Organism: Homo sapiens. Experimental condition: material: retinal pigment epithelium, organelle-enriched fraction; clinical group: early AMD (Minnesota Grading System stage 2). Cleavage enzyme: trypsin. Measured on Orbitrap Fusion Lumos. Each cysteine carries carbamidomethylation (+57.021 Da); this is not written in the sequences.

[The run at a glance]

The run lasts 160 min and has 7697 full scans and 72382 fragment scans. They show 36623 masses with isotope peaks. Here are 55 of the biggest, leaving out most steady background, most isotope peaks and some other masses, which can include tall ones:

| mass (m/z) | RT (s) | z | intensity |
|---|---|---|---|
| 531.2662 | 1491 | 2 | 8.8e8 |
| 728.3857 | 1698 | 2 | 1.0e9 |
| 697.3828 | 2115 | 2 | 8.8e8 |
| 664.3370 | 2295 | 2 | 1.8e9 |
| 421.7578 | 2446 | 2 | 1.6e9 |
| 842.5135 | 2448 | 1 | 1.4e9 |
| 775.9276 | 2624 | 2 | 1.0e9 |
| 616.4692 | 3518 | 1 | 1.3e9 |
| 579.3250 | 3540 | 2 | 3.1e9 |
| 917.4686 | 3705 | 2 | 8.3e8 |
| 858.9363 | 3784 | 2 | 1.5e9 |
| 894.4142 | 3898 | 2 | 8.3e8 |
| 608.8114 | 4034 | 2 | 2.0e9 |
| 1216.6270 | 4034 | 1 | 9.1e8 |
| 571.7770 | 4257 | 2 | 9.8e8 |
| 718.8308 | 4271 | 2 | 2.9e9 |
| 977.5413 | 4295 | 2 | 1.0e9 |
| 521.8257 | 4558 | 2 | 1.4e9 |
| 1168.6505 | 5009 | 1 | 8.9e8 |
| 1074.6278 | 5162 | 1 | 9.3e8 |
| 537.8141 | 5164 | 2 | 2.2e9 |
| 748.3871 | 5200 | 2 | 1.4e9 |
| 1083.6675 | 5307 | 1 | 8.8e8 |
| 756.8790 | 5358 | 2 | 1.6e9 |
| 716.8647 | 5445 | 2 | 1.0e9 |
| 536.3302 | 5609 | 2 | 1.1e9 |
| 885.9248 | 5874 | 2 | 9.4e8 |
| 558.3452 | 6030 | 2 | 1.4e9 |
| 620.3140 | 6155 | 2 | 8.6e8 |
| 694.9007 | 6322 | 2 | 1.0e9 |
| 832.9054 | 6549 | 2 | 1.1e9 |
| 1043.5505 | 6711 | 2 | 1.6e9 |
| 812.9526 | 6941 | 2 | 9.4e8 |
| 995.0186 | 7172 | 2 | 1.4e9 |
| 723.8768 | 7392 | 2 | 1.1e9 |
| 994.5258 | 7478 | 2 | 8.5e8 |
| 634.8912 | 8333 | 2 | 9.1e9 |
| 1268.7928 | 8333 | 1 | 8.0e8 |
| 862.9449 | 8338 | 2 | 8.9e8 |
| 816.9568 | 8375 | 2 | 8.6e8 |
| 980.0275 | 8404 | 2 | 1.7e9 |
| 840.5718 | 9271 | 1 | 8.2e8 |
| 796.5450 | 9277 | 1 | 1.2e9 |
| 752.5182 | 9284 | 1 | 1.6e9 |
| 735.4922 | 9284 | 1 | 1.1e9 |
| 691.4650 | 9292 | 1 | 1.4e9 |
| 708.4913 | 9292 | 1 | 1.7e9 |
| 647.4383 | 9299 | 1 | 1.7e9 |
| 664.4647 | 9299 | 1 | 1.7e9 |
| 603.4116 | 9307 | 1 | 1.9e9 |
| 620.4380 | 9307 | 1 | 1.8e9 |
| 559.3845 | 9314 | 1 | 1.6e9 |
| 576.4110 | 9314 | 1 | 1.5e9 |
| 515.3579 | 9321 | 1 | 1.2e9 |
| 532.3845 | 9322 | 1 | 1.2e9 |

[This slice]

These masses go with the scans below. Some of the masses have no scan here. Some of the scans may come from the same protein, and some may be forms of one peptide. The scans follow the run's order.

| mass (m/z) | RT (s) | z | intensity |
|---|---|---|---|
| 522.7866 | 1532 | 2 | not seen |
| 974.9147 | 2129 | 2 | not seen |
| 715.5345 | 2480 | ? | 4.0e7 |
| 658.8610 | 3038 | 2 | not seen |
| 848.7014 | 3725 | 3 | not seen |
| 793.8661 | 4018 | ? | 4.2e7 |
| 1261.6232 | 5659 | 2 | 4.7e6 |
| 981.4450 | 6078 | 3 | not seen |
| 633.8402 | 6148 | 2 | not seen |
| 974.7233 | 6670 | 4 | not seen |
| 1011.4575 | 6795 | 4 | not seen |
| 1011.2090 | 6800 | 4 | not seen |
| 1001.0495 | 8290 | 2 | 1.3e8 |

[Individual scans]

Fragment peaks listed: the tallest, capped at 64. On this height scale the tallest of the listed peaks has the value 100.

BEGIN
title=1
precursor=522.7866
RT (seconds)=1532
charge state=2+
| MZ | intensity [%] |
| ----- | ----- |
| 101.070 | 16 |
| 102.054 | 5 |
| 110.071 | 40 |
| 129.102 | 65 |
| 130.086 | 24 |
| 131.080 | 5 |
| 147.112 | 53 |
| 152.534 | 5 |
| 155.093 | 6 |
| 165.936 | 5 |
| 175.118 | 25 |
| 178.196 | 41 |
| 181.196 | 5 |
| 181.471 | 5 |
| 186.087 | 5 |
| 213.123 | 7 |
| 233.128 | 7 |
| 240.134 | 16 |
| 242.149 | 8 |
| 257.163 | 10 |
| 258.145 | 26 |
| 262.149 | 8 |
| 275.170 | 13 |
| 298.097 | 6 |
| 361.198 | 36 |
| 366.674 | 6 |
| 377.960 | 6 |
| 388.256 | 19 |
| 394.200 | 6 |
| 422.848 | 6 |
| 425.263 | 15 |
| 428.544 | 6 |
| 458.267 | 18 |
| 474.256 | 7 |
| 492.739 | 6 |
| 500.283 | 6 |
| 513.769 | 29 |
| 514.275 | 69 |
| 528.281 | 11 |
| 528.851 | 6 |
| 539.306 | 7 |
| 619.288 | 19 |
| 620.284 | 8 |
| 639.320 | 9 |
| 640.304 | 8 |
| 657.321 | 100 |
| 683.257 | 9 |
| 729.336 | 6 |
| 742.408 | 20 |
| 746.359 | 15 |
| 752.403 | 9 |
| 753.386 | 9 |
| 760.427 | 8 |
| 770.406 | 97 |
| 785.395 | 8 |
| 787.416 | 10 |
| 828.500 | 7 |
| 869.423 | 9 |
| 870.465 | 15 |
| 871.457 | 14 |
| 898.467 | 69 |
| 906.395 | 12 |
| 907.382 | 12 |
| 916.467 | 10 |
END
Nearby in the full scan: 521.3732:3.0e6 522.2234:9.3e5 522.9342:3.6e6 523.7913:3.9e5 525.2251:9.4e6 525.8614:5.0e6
Interpreted peaks:
* 147.11 = y1 +K
* 275.17 = y2 +Q
* 388.26 = y3 +L
* 458.27 = y7²⁺
* 528.28 = b4
* 657.32 = b5 +E
* 770.41 = b6 +L
* 898.47 = b7 +Q
* 129.10 = y1-H2O
* 130.09 = y1-NH3
* 257.16 = y2-H2O
* 258.15 = y2-NH3
* 753.39 = b6-NH3
* 102.05 = a1
* 500.28 = a4
* 742.41 = a6
* 870.47 = a7
* 514.28 = p-NH3²⁺
* 242.15 = internal LQ
* 101.07 = imm(Q)
ID: ERELELQK
Match probability: 75%

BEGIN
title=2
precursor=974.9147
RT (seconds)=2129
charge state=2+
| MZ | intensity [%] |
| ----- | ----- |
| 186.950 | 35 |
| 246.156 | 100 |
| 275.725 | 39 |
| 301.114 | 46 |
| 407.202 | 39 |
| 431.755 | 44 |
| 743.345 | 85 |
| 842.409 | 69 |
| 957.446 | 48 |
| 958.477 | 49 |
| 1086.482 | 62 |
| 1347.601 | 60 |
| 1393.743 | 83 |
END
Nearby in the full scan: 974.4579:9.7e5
Interpreted peaks:
* 246.16 = y2 +AR
* 743.35 = y7
* 842.41 = y8 +V
* 957.45 = y9 +D
* 1086.48 = y10 +E
* 1347.60 = y12 +NF
* 301.11 = b4
ID: AGGDATENFEDVGHSTDAR
Match probability: 90%
From: Cytochrome b5 (CYB5A, P00167)

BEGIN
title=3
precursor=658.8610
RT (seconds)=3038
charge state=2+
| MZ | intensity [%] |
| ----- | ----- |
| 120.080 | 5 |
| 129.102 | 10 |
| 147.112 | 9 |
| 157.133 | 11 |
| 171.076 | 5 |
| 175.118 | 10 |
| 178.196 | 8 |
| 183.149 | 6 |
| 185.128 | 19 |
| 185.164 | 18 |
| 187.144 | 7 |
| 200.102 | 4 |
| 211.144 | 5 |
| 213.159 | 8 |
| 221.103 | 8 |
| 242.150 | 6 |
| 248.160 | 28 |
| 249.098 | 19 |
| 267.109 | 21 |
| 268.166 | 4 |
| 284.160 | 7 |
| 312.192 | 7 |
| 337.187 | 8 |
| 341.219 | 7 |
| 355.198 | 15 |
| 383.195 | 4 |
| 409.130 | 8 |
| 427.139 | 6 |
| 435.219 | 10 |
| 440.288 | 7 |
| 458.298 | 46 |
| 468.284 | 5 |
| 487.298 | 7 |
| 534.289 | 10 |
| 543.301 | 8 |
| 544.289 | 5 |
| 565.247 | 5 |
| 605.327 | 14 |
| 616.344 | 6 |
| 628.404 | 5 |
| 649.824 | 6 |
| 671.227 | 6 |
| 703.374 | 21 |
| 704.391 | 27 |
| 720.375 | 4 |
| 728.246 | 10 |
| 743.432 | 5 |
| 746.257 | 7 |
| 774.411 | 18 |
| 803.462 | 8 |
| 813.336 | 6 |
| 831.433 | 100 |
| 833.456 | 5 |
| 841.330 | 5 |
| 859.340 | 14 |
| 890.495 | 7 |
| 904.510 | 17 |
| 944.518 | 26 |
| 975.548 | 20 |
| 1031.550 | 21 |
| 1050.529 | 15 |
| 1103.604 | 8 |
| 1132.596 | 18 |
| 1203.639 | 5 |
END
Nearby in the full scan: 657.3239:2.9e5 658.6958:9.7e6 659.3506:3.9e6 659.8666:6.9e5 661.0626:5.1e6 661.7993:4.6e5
Interpreted peaks:
* 175.12 = y1 +R
* 487.30 = y4 +QAL
* 616.34 = y5 +E
* 703.37 = y6 +S
* 774.41 = y7 +A
* 831.43 = y8 +G
* 944.52 = y9 +L
* 1031.55 = y10 +S
* 1132.60 = y11 +T
* 1203.64 = y12 +A
* 185.13 = b2 +LA
* 268.17 = b3-H2O
* 355.20 = b4-H2O
* 468.28 = b5-H2O
* 157.13 = a2
* 242.15 = internal LGA
ID: LATSLGASEQALR
Match probability: 99%
From: Lysophospholipid acyltransferase 5 (LPCAT3, Q6P1A2)
Probably mixed in: VLQATVVAVGSGSK, charge 2, m/z 658.38; its peaks: y1 147.11, b2 213.16, b3 341.22, y5 435.22, y6 534.29, y7 605.33, y8 704.39, y9 803.46, y10 904.51, y11 975.55, y12 1103.60

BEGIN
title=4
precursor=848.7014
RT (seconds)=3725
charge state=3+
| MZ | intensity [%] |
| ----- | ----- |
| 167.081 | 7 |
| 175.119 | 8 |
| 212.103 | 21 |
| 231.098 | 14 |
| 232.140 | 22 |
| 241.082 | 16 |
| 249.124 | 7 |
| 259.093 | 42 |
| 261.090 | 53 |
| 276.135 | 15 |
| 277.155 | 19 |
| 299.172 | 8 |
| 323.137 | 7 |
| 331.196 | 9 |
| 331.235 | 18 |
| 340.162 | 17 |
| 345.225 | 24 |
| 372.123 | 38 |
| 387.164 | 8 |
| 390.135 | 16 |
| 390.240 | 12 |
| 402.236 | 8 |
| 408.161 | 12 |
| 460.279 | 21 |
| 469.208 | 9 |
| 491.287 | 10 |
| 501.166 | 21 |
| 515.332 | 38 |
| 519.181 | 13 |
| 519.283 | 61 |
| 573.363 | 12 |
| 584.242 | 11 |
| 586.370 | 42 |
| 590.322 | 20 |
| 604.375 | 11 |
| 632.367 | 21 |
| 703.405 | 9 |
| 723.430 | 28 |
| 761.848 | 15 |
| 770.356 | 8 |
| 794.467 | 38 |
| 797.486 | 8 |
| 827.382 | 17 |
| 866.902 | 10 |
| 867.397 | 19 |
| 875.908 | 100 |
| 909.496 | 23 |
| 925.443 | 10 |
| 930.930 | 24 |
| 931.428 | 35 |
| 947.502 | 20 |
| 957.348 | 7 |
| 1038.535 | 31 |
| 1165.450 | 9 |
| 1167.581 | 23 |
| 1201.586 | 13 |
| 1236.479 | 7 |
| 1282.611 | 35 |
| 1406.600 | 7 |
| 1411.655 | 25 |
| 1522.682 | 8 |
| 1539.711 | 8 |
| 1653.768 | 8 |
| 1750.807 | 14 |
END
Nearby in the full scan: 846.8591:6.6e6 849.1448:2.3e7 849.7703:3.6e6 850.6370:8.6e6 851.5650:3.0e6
Interpreted peaks:
* 175.12 = y1 +R
* 232.14 = y2 +G
* 345.23 = y3 +I
* 515.33 = y5 +GI
* 586.37 = y6 +A
* 723.43 = y7 +H
* 794.47 = y8 +A
* 909.50 = y9 +D
* 1038.54 = y10 +E
* 1167.58 = y11 +E
* 1282.61 = y12 +D
* 1411.66 = y13 +E
* 1539.71 = y14 +Q
* 770.36 = y14²⁺
* 1653.77 = y15 +N
* 827.38 = y15²⁺
* 1750.81 = y16 +P
* 875.91 = y16²⁺
* 259.09 = b2 +EE
* 390.14 = b3 +M
* 519.18 = b4 +E
* 1522.68 = y14-NH3
* 761.85 = y14-NH3²⁺
* 866.90 = y16-H2O²⁺
* 867.40 = y16-NH3²⁺
* 930.93 = y17-H2O²⁺
* 931.43 = y17-NH3²⁺
* 241.08 = b2-H2O
* 372.12 = b3-H2O
* 501.17 = b4-H2O
* 231.10 = a2
* 212.10 = internal PN
* 261.09 = internal EM
* 276.14 = internal FQ
* 340.16 = internal QPN
* 408.16 = internal MEF
* 469.21 = internal PNQE
ID: EEMEFQPNQEDEEDAHAGIIGR
Match probability: 99%
From: Bestrophin-1 (BEST1, O76090)

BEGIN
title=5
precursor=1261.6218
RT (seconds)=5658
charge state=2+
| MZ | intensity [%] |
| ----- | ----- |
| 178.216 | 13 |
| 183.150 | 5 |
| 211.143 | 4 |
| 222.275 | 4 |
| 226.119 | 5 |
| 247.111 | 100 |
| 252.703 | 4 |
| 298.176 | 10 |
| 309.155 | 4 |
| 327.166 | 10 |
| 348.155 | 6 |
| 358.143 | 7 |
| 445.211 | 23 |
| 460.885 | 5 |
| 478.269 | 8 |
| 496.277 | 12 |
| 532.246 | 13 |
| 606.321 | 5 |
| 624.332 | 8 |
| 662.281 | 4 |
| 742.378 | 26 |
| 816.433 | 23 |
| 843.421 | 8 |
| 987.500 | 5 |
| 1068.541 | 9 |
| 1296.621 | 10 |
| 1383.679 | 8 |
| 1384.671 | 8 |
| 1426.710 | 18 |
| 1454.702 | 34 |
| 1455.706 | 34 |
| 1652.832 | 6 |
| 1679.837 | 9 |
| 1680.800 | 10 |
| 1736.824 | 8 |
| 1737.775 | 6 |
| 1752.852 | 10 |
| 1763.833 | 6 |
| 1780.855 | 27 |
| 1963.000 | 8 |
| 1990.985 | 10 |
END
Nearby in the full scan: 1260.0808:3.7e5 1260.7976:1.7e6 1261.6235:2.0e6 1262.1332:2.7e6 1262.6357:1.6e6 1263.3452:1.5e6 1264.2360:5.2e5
Interpreted peaks:
* 247.11 = y2 +PM
* 348.16 = y3 +T
* 445.21 = y4 +P
* 532.25 = y5 +S
* 742.38 = y7 +PL
* 843.42 = y8 +T
* 1068.54 = y10 +PQ
* 816.43 = b7
* 1296.62 = b11
* 1383.68 = b12 +S
* 1454.70 = b13 +A
* 1679.84 = b15 +PQ
* 1780.86 = b16 +T
* 1990.99 = b18 +PL
* 1763.83 = b16-NH3
* 987.50 = b18-NH3²⁺
* 1426.71 = a13
* 1963.00 = a18
* 183.15 = internal PL-CO
* 211.14 = internal PL
* 226.12 = internal PQ
* 298.18 = internal PLS
* 309.16 = internal PQT-H2O
* 327.17 = internal PQT
* 496.28 = internal PLSPT
* 624.33 = internal PQTPLS
* 1384.67 = b12 M+1
* 1455.71 = b13 M+1
ID: SAPLYQRPGYYSAPQTPLSPTPM
Match probability: 90%
From: Bestrophin-1 (BEST1, O76090)

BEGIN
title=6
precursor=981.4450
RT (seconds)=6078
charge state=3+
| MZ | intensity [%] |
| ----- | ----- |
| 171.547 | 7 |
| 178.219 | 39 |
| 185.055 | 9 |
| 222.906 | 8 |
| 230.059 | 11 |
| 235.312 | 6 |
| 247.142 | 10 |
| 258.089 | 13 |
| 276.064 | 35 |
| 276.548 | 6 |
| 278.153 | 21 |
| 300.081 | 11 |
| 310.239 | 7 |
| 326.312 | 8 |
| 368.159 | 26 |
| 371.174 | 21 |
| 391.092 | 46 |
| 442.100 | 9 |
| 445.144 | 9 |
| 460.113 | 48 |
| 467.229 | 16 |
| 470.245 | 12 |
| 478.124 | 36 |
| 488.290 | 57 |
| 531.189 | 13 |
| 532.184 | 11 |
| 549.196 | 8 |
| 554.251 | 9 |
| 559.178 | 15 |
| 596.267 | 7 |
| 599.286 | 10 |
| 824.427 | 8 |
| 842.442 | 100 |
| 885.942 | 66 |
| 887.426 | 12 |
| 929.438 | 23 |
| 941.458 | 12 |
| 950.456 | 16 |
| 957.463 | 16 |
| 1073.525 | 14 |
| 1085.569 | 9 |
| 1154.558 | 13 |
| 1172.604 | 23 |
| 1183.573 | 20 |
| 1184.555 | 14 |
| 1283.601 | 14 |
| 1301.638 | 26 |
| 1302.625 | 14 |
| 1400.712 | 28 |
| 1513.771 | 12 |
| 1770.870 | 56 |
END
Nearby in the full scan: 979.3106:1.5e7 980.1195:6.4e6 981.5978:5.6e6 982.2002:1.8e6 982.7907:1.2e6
Interpreted peaks:
* 278.15 = y2 +MK
* 488.29 = y4 +PI
* 842.44 = y7 +PQE
* 957.46 = y8 +D
* 1085.57 = y9 +K
* 1172.60 = y10 +S
* 1301.64 = y11 +E
* 1400.71 = y12 +V
* 1513.77 = y13 +I
* 1770.87 = y15 +PC
* 885.94 = y15²⁺
* 950.46 = y16²⁺ +E
* 1073.53 = y18²⁺ +FV
* 1183.57 = y20²⁺ +GY
* 276.06 = b2 +CD
* 391.09 = b3 +D
* 478.12 = b4 +S
* 824.43 = y7-H2O
* 941.46 = y16-H2O²⁺
* 460.11 = b4-H2O
* 559.18 = b5-H2O
* 247.14 = internal FV
* 258.09 = internal PC
* 368.16 = internal GYF
* 371.17 = internal PCI
* 467.23 = internal VGYF
* 470.25 = internal PCIV
* 599.29 = internal PCIVE
ID: CDDSVGYFVEPCIVESKDPQEPIMK
Match probability: 99%
From: Delta-1-pyrroline-5-carboxylate dehydrogenase, mitochondrial (ALDH4A1, P30038)

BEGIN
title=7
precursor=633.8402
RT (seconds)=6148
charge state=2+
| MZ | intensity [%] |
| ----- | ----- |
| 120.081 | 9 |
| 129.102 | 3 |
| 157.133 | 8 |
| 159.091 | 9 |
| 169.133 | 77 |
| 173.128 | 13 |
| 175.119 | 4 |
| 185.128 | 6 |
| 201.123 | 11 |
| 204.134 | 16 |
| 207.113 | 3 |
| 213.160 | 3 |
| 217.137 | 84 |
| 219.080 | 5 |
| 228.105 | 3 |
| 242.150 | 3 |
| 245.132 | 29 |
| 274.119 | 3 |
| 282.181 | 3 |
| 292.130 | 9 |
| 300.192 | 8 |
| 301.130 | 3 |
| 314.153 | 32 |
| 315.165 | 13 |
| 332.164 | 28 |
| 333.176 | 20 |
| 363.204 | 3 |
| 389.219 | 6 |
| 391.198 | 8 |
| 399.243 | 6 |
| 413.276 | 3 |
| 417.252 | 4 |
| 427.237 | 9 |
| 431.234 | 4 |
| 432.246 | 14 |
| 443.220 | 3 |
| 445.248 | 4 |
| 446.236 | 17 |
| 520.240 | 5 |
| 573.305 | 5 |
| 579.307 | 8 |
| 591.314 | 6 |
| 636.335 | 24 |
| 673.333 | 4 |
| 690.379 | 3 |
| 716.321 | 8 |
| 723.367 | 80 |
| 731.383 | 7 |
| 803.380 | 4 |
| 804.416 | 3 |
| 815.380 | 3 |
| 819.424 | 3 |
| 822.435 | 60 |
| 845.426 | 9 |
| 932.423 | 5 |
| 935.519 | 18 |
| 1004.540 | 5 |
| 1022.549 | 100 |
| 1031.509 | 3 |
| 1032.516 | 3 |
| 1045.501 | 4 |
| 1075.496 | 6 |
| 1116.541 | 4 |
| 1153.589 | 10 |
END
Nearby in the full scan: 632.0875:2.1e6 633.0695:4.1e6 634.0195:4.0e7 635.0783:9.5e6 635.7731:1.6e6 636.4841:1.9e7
Interpreted peaks:
* 204.13 = y2 +GK
* 333.18 = y3 +E
* 432.25 = y4 +V
* 636.34 = y6 +GF
* 723.37 = y7 +S
* 822.44 = y8 +V
* 935.52 = y9 +L
* 1022.55 = y10 +S
* 1153.59 = y11 +M
* 245.13 = b2 +LM
* 332.16 = b3 +S
* 445.25 = b4 +L
* 129.10 = y1-H2O
* 315.17 = y3-H2O
* 1004.54 = y10-H2O
* 314.15 = b3-H2O
* 427.24 = b4-H2O
* 217.14 = a2
* 417.25 = a4
* 173.13 = internal SL-CO
* 201.12 = internal SL
* 213.16 = internal LV
* 219.08 = internal MS
* 274.12 = internal SGF-H2O
* 282.18 = internal SLV-H2O
* 292.13 = internal SGF
* 300.19 = internal SLV
* 391.20 = internal VSGF
* 431.23 = internal MSLV
* 120.08 = imm(F)
ID: LMSLVSGFVEGK
Match probability: 99%
From: Bestrophin-1 (BEST1, O76090)
Probably mixed in: LAGSLLTQALESHAEGFR, charge 3, m/z 634.00; its peaks: y1 175.12, b2 185.13, b3 242.15, y7 803.38, y8 932.42, y9 1045.50, y10 1116.54

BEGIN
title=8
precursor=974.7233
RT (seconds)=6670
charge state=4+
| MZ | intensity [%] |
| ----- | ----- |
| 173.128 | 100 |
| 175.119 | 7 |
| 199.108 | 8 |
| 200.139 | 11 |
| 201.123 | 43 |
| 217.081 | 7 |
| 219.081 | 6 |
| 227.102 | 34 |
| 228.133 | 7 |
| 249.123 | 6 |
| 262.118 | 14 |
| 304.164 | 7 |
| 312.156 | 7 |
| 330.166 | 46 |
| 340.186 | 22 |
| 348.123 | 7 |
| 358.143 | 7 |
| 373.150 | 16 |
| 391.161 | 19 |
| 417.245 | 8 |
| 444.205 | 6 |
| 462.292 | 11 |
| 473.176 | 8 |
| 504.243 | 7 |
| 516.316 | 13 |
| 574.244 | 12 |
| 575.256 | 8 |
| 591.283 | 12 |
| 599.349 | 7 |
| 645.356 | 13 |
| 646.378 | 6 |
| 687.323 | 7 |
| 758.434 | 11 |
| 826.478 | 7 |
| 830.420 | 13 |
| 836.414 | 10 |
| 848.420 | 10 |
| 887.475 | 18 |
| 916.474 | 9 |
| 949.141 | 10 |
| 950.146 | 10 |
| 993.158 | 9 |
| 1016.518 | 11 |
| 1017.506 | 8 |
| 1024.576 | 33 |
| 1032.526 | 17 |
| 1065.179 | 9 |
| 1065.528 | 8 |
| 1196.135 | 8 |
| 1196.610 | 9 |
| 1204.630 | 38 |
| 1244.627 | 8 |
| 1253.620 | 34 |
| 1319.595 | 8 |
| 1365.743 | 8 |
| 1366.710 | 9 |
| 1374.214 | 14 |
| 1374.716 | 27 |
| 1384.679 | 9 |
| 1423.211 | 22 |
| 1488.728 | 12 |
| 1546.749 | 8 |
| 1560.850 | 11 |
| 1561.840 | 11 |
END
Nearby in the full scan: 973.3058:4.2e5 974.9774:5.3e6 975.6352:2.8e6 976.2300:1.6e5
Interpreted peaks:
* 462.29 = y4
* 599.35 = y5 +H
* 826.48 = y7 +NI
* 1024.58 = y9 +PT
* 1253.62 = y21²⁺
* 1423.21 = y24²⁺ +PEI
* 949.14 = y24³⁺
* 1488.73 = y25²⁺ +M
* 201.12 = b2 +TV
* 330.17 = b3 +E
* 591.28 = b5 +FN
* 1560.85 = y14-H3PO4
* 1204.63 = y21-H3PO4²⁺
* 1374.21 = y24-H3PO4²⁺
* 312.16 = b3-H2O
* 173.13 = a2
* 199.11 = internal PT
* 200.14 = internal NL-CO
* 217.08 = internal TD
* 227.10 = internal PE
* 228.13 = internal NL
* 262.12 = internal FN
* 340.19 = internal PEI
* 348.12 = internal TDM
* 358.14 = internal MPE
* 373.15 = internal EFN-H2O
* 391.16 = internal EFN
* 504.24 = internal EFNL
* 1374.72 = y24-H3PO4²⁺ M+1
* 1561.84 = y14-H3PO4 M+1
ID: TVEFNLTDMPEIPENHLKEPLEQS(ph)PTNIHTTLK
Match probability: 80%
From: Bestrophin-1 (BEST1, O76090), if the peptide is right

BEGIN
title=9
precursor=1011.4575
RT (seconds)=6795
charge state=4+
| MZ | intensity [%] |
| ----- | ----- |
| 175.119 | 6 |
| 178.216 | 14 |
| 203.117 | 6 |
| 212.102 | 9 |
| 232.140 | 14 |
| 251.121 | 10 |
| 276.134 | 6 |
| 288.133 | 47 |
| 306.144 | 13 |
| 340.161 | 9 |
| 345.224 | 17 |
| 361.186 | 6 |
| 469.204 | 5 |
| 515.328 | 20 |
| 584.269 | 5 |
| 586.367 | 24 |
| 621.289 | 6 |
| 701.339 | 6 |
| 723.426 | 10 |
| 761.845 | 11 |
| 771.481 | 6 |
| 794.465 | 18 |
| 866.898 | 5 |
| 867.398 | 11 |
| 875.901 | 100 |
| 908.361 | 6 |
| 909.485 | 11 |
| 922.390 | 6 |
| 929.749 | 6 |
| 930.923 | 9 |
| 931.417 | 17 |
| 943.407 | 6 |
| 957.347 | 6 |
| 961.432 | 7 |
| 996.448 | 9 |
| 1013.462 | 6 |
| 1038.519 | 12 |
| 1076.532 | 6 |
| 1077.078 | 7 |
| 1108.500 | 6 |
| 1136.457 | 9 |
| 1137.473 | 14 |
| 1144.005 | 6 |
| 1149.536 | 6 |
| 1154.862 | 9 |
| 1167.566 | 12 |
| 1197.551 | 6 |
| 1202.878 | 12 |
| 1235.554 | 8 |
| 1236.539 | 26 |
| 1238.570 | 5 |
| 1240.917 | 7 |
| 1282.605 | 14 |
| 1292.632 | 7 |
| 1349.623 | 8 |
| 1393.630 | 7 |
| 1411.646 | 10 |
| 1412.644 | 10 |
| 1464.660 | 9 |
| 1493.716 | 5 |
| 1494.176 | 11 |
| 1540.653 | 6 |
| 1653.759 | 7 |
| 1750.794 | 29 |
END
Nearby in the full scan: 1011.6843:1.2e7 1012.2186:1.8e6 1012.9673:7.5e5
Relative to scan 4, this peptide measures about 1498.72 Da heavier. Recurring here: scan 4's y9, y10, y11, y12, y13, y15, y16 and y16²⁺.
Interpreted peaks:
* 175.12 = y1 +R
* 232.14 = y2 +G
* 345.22 = y3 +I
* 515.33 = y5 +GI
* 586.37 = y6 +A
* 723.43 = y7 +H
* 794.47 = y8 +A
* 909.49 = y9 +D
* 1038.52 = y10 +E
* 1167.57 = y11 +E
* 1282.61 = y12 +D
* 1411.65 = y13 +E
* 1653.76 = y15 +NQ
* 1750.79 = y16 +P
* 875.90 = y16²⁺
* 584.27 = y16³⁺
* 1013.46 = y18²⁺ +FQ
* 929.75 = y24³⁺
* 1494.18 = y26²⁺ +SL
* 996.45 = y26³⁺
* 1154.86 = y30³⁺
* 1202.88 = y32³⁺ +GS
* 306.14 = b3 +ASF
* 943.41 = b9
* 1393.63 = y13-H2O
* 761.85 = y14-NH3²⁺
* 866.90 = y16-H2O²⁺
* 867.40 = y16-NH3²⁺
* 930.92 = y17-H2O²⁺
* 931.42 = y17-NH3²⁺
* 288.13 = b3-H2O
* 1238.57 = b12-H2O
* 212.10 = internal PN
* 276.13 = internal FQ
* 340.16 = internal QPN
* 469.20 = internal PNQE
* 1412.64 = y13 M+1
ID: ASFMGSTFNISLN(deam)KEEMEFQPNQEDEEDAHAGIIGR
Match probability: 55%
Other contenders: ASFMGSTFNISLNKEEMEFQPNQEDEEDAHAGIIGR isolated at M+1 35%; ASFMGSTFN(deam)ISLNKEEMEFQPNQEDEEDAHAGIIGR 5%
From: Bestrophin-1 (BEST1, O76090)

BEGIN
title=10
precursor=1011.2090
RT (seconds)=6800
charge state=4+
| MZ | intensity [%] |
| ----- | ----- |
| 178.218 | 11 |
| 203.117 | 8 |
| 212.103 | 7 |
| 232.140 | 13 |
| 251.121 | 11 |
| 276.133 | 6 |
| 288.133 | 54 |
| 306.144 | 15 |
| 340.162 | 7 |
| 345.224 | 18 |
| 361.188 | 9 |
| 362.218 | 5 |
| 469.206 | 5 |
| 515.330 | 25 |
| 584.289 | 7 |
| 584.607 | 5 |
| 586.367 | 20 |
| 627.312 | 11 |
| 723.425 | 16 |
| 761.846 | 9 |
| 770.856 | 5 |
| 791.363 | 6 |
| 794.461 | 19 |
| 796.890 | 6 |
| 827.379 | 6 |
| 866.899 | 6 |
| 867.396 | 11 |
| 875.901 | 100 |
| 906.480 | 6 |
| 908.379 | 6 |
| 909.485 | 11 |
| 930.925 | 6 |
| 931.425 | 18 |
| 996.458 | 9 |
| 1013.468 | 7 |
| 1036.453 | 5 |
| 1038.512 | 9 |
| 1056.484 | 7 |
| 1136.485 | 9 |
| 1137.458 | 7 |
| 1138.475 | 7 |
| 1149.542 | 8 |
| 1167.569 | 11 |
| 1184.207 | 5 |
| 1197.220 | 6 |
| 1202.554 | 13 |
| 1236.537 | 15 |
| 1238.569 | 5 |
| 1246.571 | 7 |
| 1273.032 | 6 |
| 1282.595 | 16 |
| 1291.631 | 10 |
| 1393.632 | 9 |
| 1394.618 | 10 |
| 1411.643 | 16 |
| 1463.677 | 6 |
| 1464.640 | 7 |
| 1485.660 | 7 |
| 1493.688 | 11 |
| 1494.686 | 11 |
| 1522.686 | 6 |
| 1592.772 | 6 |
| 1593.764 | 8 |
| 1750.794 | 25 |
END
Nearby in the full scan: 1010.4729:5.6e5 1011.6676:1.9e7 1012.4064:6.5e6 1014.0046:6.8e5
Relative to scan 4, this peptide measures about 1497.72 Da heavier. The peaks in common include scan 4's y8, y9, y11, y12, y13, y15²⁺, y16 and y16²⁺.
Interpreted peaks:
* 232.14 = y2 +GR
* 345.22 = y3 +I
* 515.33 = y5 +GI
* 586.37 = y6 +A
* 723.43 = y7 +H
* 362.22 = y7²⁺
* 794.46 = y8 +A
* 909.49 = y9 +D
* 1167.57 = y11 +EE
* 584.29 = y11²⁺
* 1282.60 = y12 +D
* 1411.64 = y13 +E
* 827.38 = y15²⁺ +NQ
* 1750.79 = y16 +P
* 875.90 = y16²⁺
* 1013.47 = y18²⁺ +FQ
* 1393.63 = y24²⁺
* 1493.69 = y26²⁺ +SL
* 1202.55 = y32³⁺
* 306.14 = b3 +ASF
* 1056.48 = b10
* 1394.62 = y13-NH3
* 1522.69 = y14-NH3
* 761.85 = y14-NH3²⁺
* 866.90 = y16-H2O²⁺
* 867.40 = y16-NH3²⁺
* 930.93 = y17-H2O²⁺
* 931.43 = y17-NH3²⁺
* 288.13 = b3-H2O
* 1238.57 = b12-H2O
* 212.10 = internal PN
* 276.13 = internal FQ
* 340.16 = internal QPN
* 469.21 = internal PNQE
ID: ASFMGSTFNISLNKEEMEFQPNQEDEEDAHAGIIGR
Match probability: 99%
From: Bestrophin-1 (BEST1, O76090)

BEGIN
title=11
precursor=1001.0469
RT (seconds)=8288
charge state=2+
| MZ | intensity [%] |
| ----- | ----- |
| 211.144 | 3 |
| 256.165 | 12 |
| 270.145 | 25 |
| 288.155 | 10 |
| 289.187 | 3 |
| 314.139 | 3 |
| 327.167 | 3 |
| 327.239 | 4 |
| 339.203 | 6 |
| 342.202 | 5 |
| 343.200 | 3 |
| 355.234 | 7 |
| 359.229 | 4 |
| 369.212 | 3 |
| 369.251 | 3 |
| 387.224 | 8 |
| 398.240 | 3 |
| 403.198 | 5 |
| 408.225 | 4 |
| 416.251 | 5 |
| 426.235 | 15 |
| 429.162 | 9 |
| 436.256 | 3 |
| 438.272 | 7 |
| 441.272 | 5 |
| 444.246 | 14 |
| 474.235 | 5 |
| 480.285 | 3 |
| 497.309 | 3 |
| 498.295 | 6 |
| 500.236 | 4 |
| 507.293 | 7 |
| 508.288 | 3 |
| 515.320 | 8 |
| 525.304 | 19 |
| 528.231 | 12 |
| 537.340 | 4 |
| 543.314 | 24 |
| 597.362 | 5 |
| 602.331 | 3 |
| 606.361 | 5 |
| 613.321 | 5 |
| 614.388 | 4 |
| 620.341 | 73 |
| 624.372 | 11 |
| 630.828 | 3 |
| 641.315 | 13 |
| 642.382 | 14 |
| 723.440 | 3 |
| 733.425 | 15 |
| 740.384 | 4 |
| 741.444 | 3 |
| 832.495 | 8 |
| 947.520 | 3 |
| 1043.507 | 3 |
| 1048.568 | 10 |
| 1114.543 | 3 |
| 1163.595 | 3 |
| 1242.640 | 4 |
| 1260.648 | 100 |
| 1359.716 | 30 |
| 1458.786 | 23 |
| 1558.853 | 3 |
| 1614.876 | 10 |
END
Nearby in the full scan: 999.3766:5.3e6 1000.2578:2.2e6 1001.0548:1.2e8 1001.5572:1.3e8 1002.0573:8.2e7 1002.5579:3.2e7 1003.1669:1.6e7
Interpreted peaks:
* 289.19 = y3 +AAK
* 436.26 = y4 +F
* 620.34 = y6 +PS
* 733.43 = y7 +L
* 832.50 = y8 +V
* 947.52 = y9 +D
* 1048.57 = y10 +T
* 1163.60 = y11 +D
* 1260.65 = y12 +P
* 630.83 = y12²⁺
* 1359.72 = y13 +V
* 1458.79 = y14 +V
* 1614.88 = y16 +GV
* 288.16 = b3 +SSL
* 387.22 = b4 +V
* 444.25 = b5 +G
* 543.31 = b6 +V
* 642.38 = b7 +V
* 741.44 = b8 +V
* 602.33 = y6-H2O
* 1242.64 = y12-H2O
* 270.15 = b3-H2O
* 369.21 = b4-H2O
* 426.24 = b5-H2O
* 525.30 = b6-H2O
* 624.37 = b7-H2O
* 723.44 = b8-H2O
* 359.23 = a4
* 416.25 = a5
* 515.32 = a6
* 614.39 = a7
* 211.14 = internal LP
* 256.17 = internal VGV
* 355.23 = internal VGVV
* 369.25 = internal LVGV
* 403.20 = internal PSFA
* 429.16 = internal PDTD
* 474.24 = internal PSFAA
* 528.23 = internal PDTDV
* 641.32 = internal PDTDVL
ID: SSLVGVVVPDTDVLPSFAAK
Match probability: 99%
From: Long-chain-fatty-acid--CoA ligase 5 (ACSL5, Q9ULC5)

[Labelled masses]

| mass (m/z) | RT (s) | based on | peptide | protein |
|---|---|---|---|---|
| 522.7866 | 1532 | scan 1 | ERELELQK (uncertain) | - |
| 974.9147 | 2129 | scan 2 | AGGDATENFEDVGHSTDAR | CYB5A |
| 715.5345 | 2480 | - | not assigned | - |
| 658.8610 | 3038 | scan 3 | LATSLGASEQALR | LPCAT3 |
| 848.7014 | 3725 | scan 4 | EEMEFQPNQEDEEDAHAGIIGR | BEST1 |
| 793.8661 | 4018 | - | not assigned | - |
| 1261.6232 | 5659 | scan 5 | SAPLYQRPGYYSAPQTPLSPTPM | BEST1 |
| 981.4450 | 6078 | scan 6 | CDDSVGYFVEPCIVESKDPQEPIMK | ALDH4A1 |
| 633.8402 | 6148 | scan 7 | LMSLVSGFVEGK | BEST1 |
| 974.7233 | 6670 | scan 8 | TVEFNLTDMPEIPENHLKEPLEQS(ph)PTNIHTTLK (uncertain) | BEST1, if the peptide is right |
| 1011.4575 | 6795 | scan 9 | ASFMGSTFNISLN(deam)KEEMEFQPNQEDEEDAHAGIIGR (modification uncertain) | BEST1 |
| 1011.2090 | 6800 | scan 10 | ASFMGSTFNISLNKEEMEFQPNQEDEEDAHAGIIGR | BEST1 |
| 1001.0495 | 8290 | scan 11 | SSLVGVVVPDTDVLPSFAAK | ACSL5 |

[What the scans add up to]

- Scans 4, 5, 7, 9 and 10: 4 peptides of Bestrophin-1 (BEST1, O76090). These scans cover residues 106-117, 357-392 and 455-477 of its 585 residues. Scan 8 may belong here too.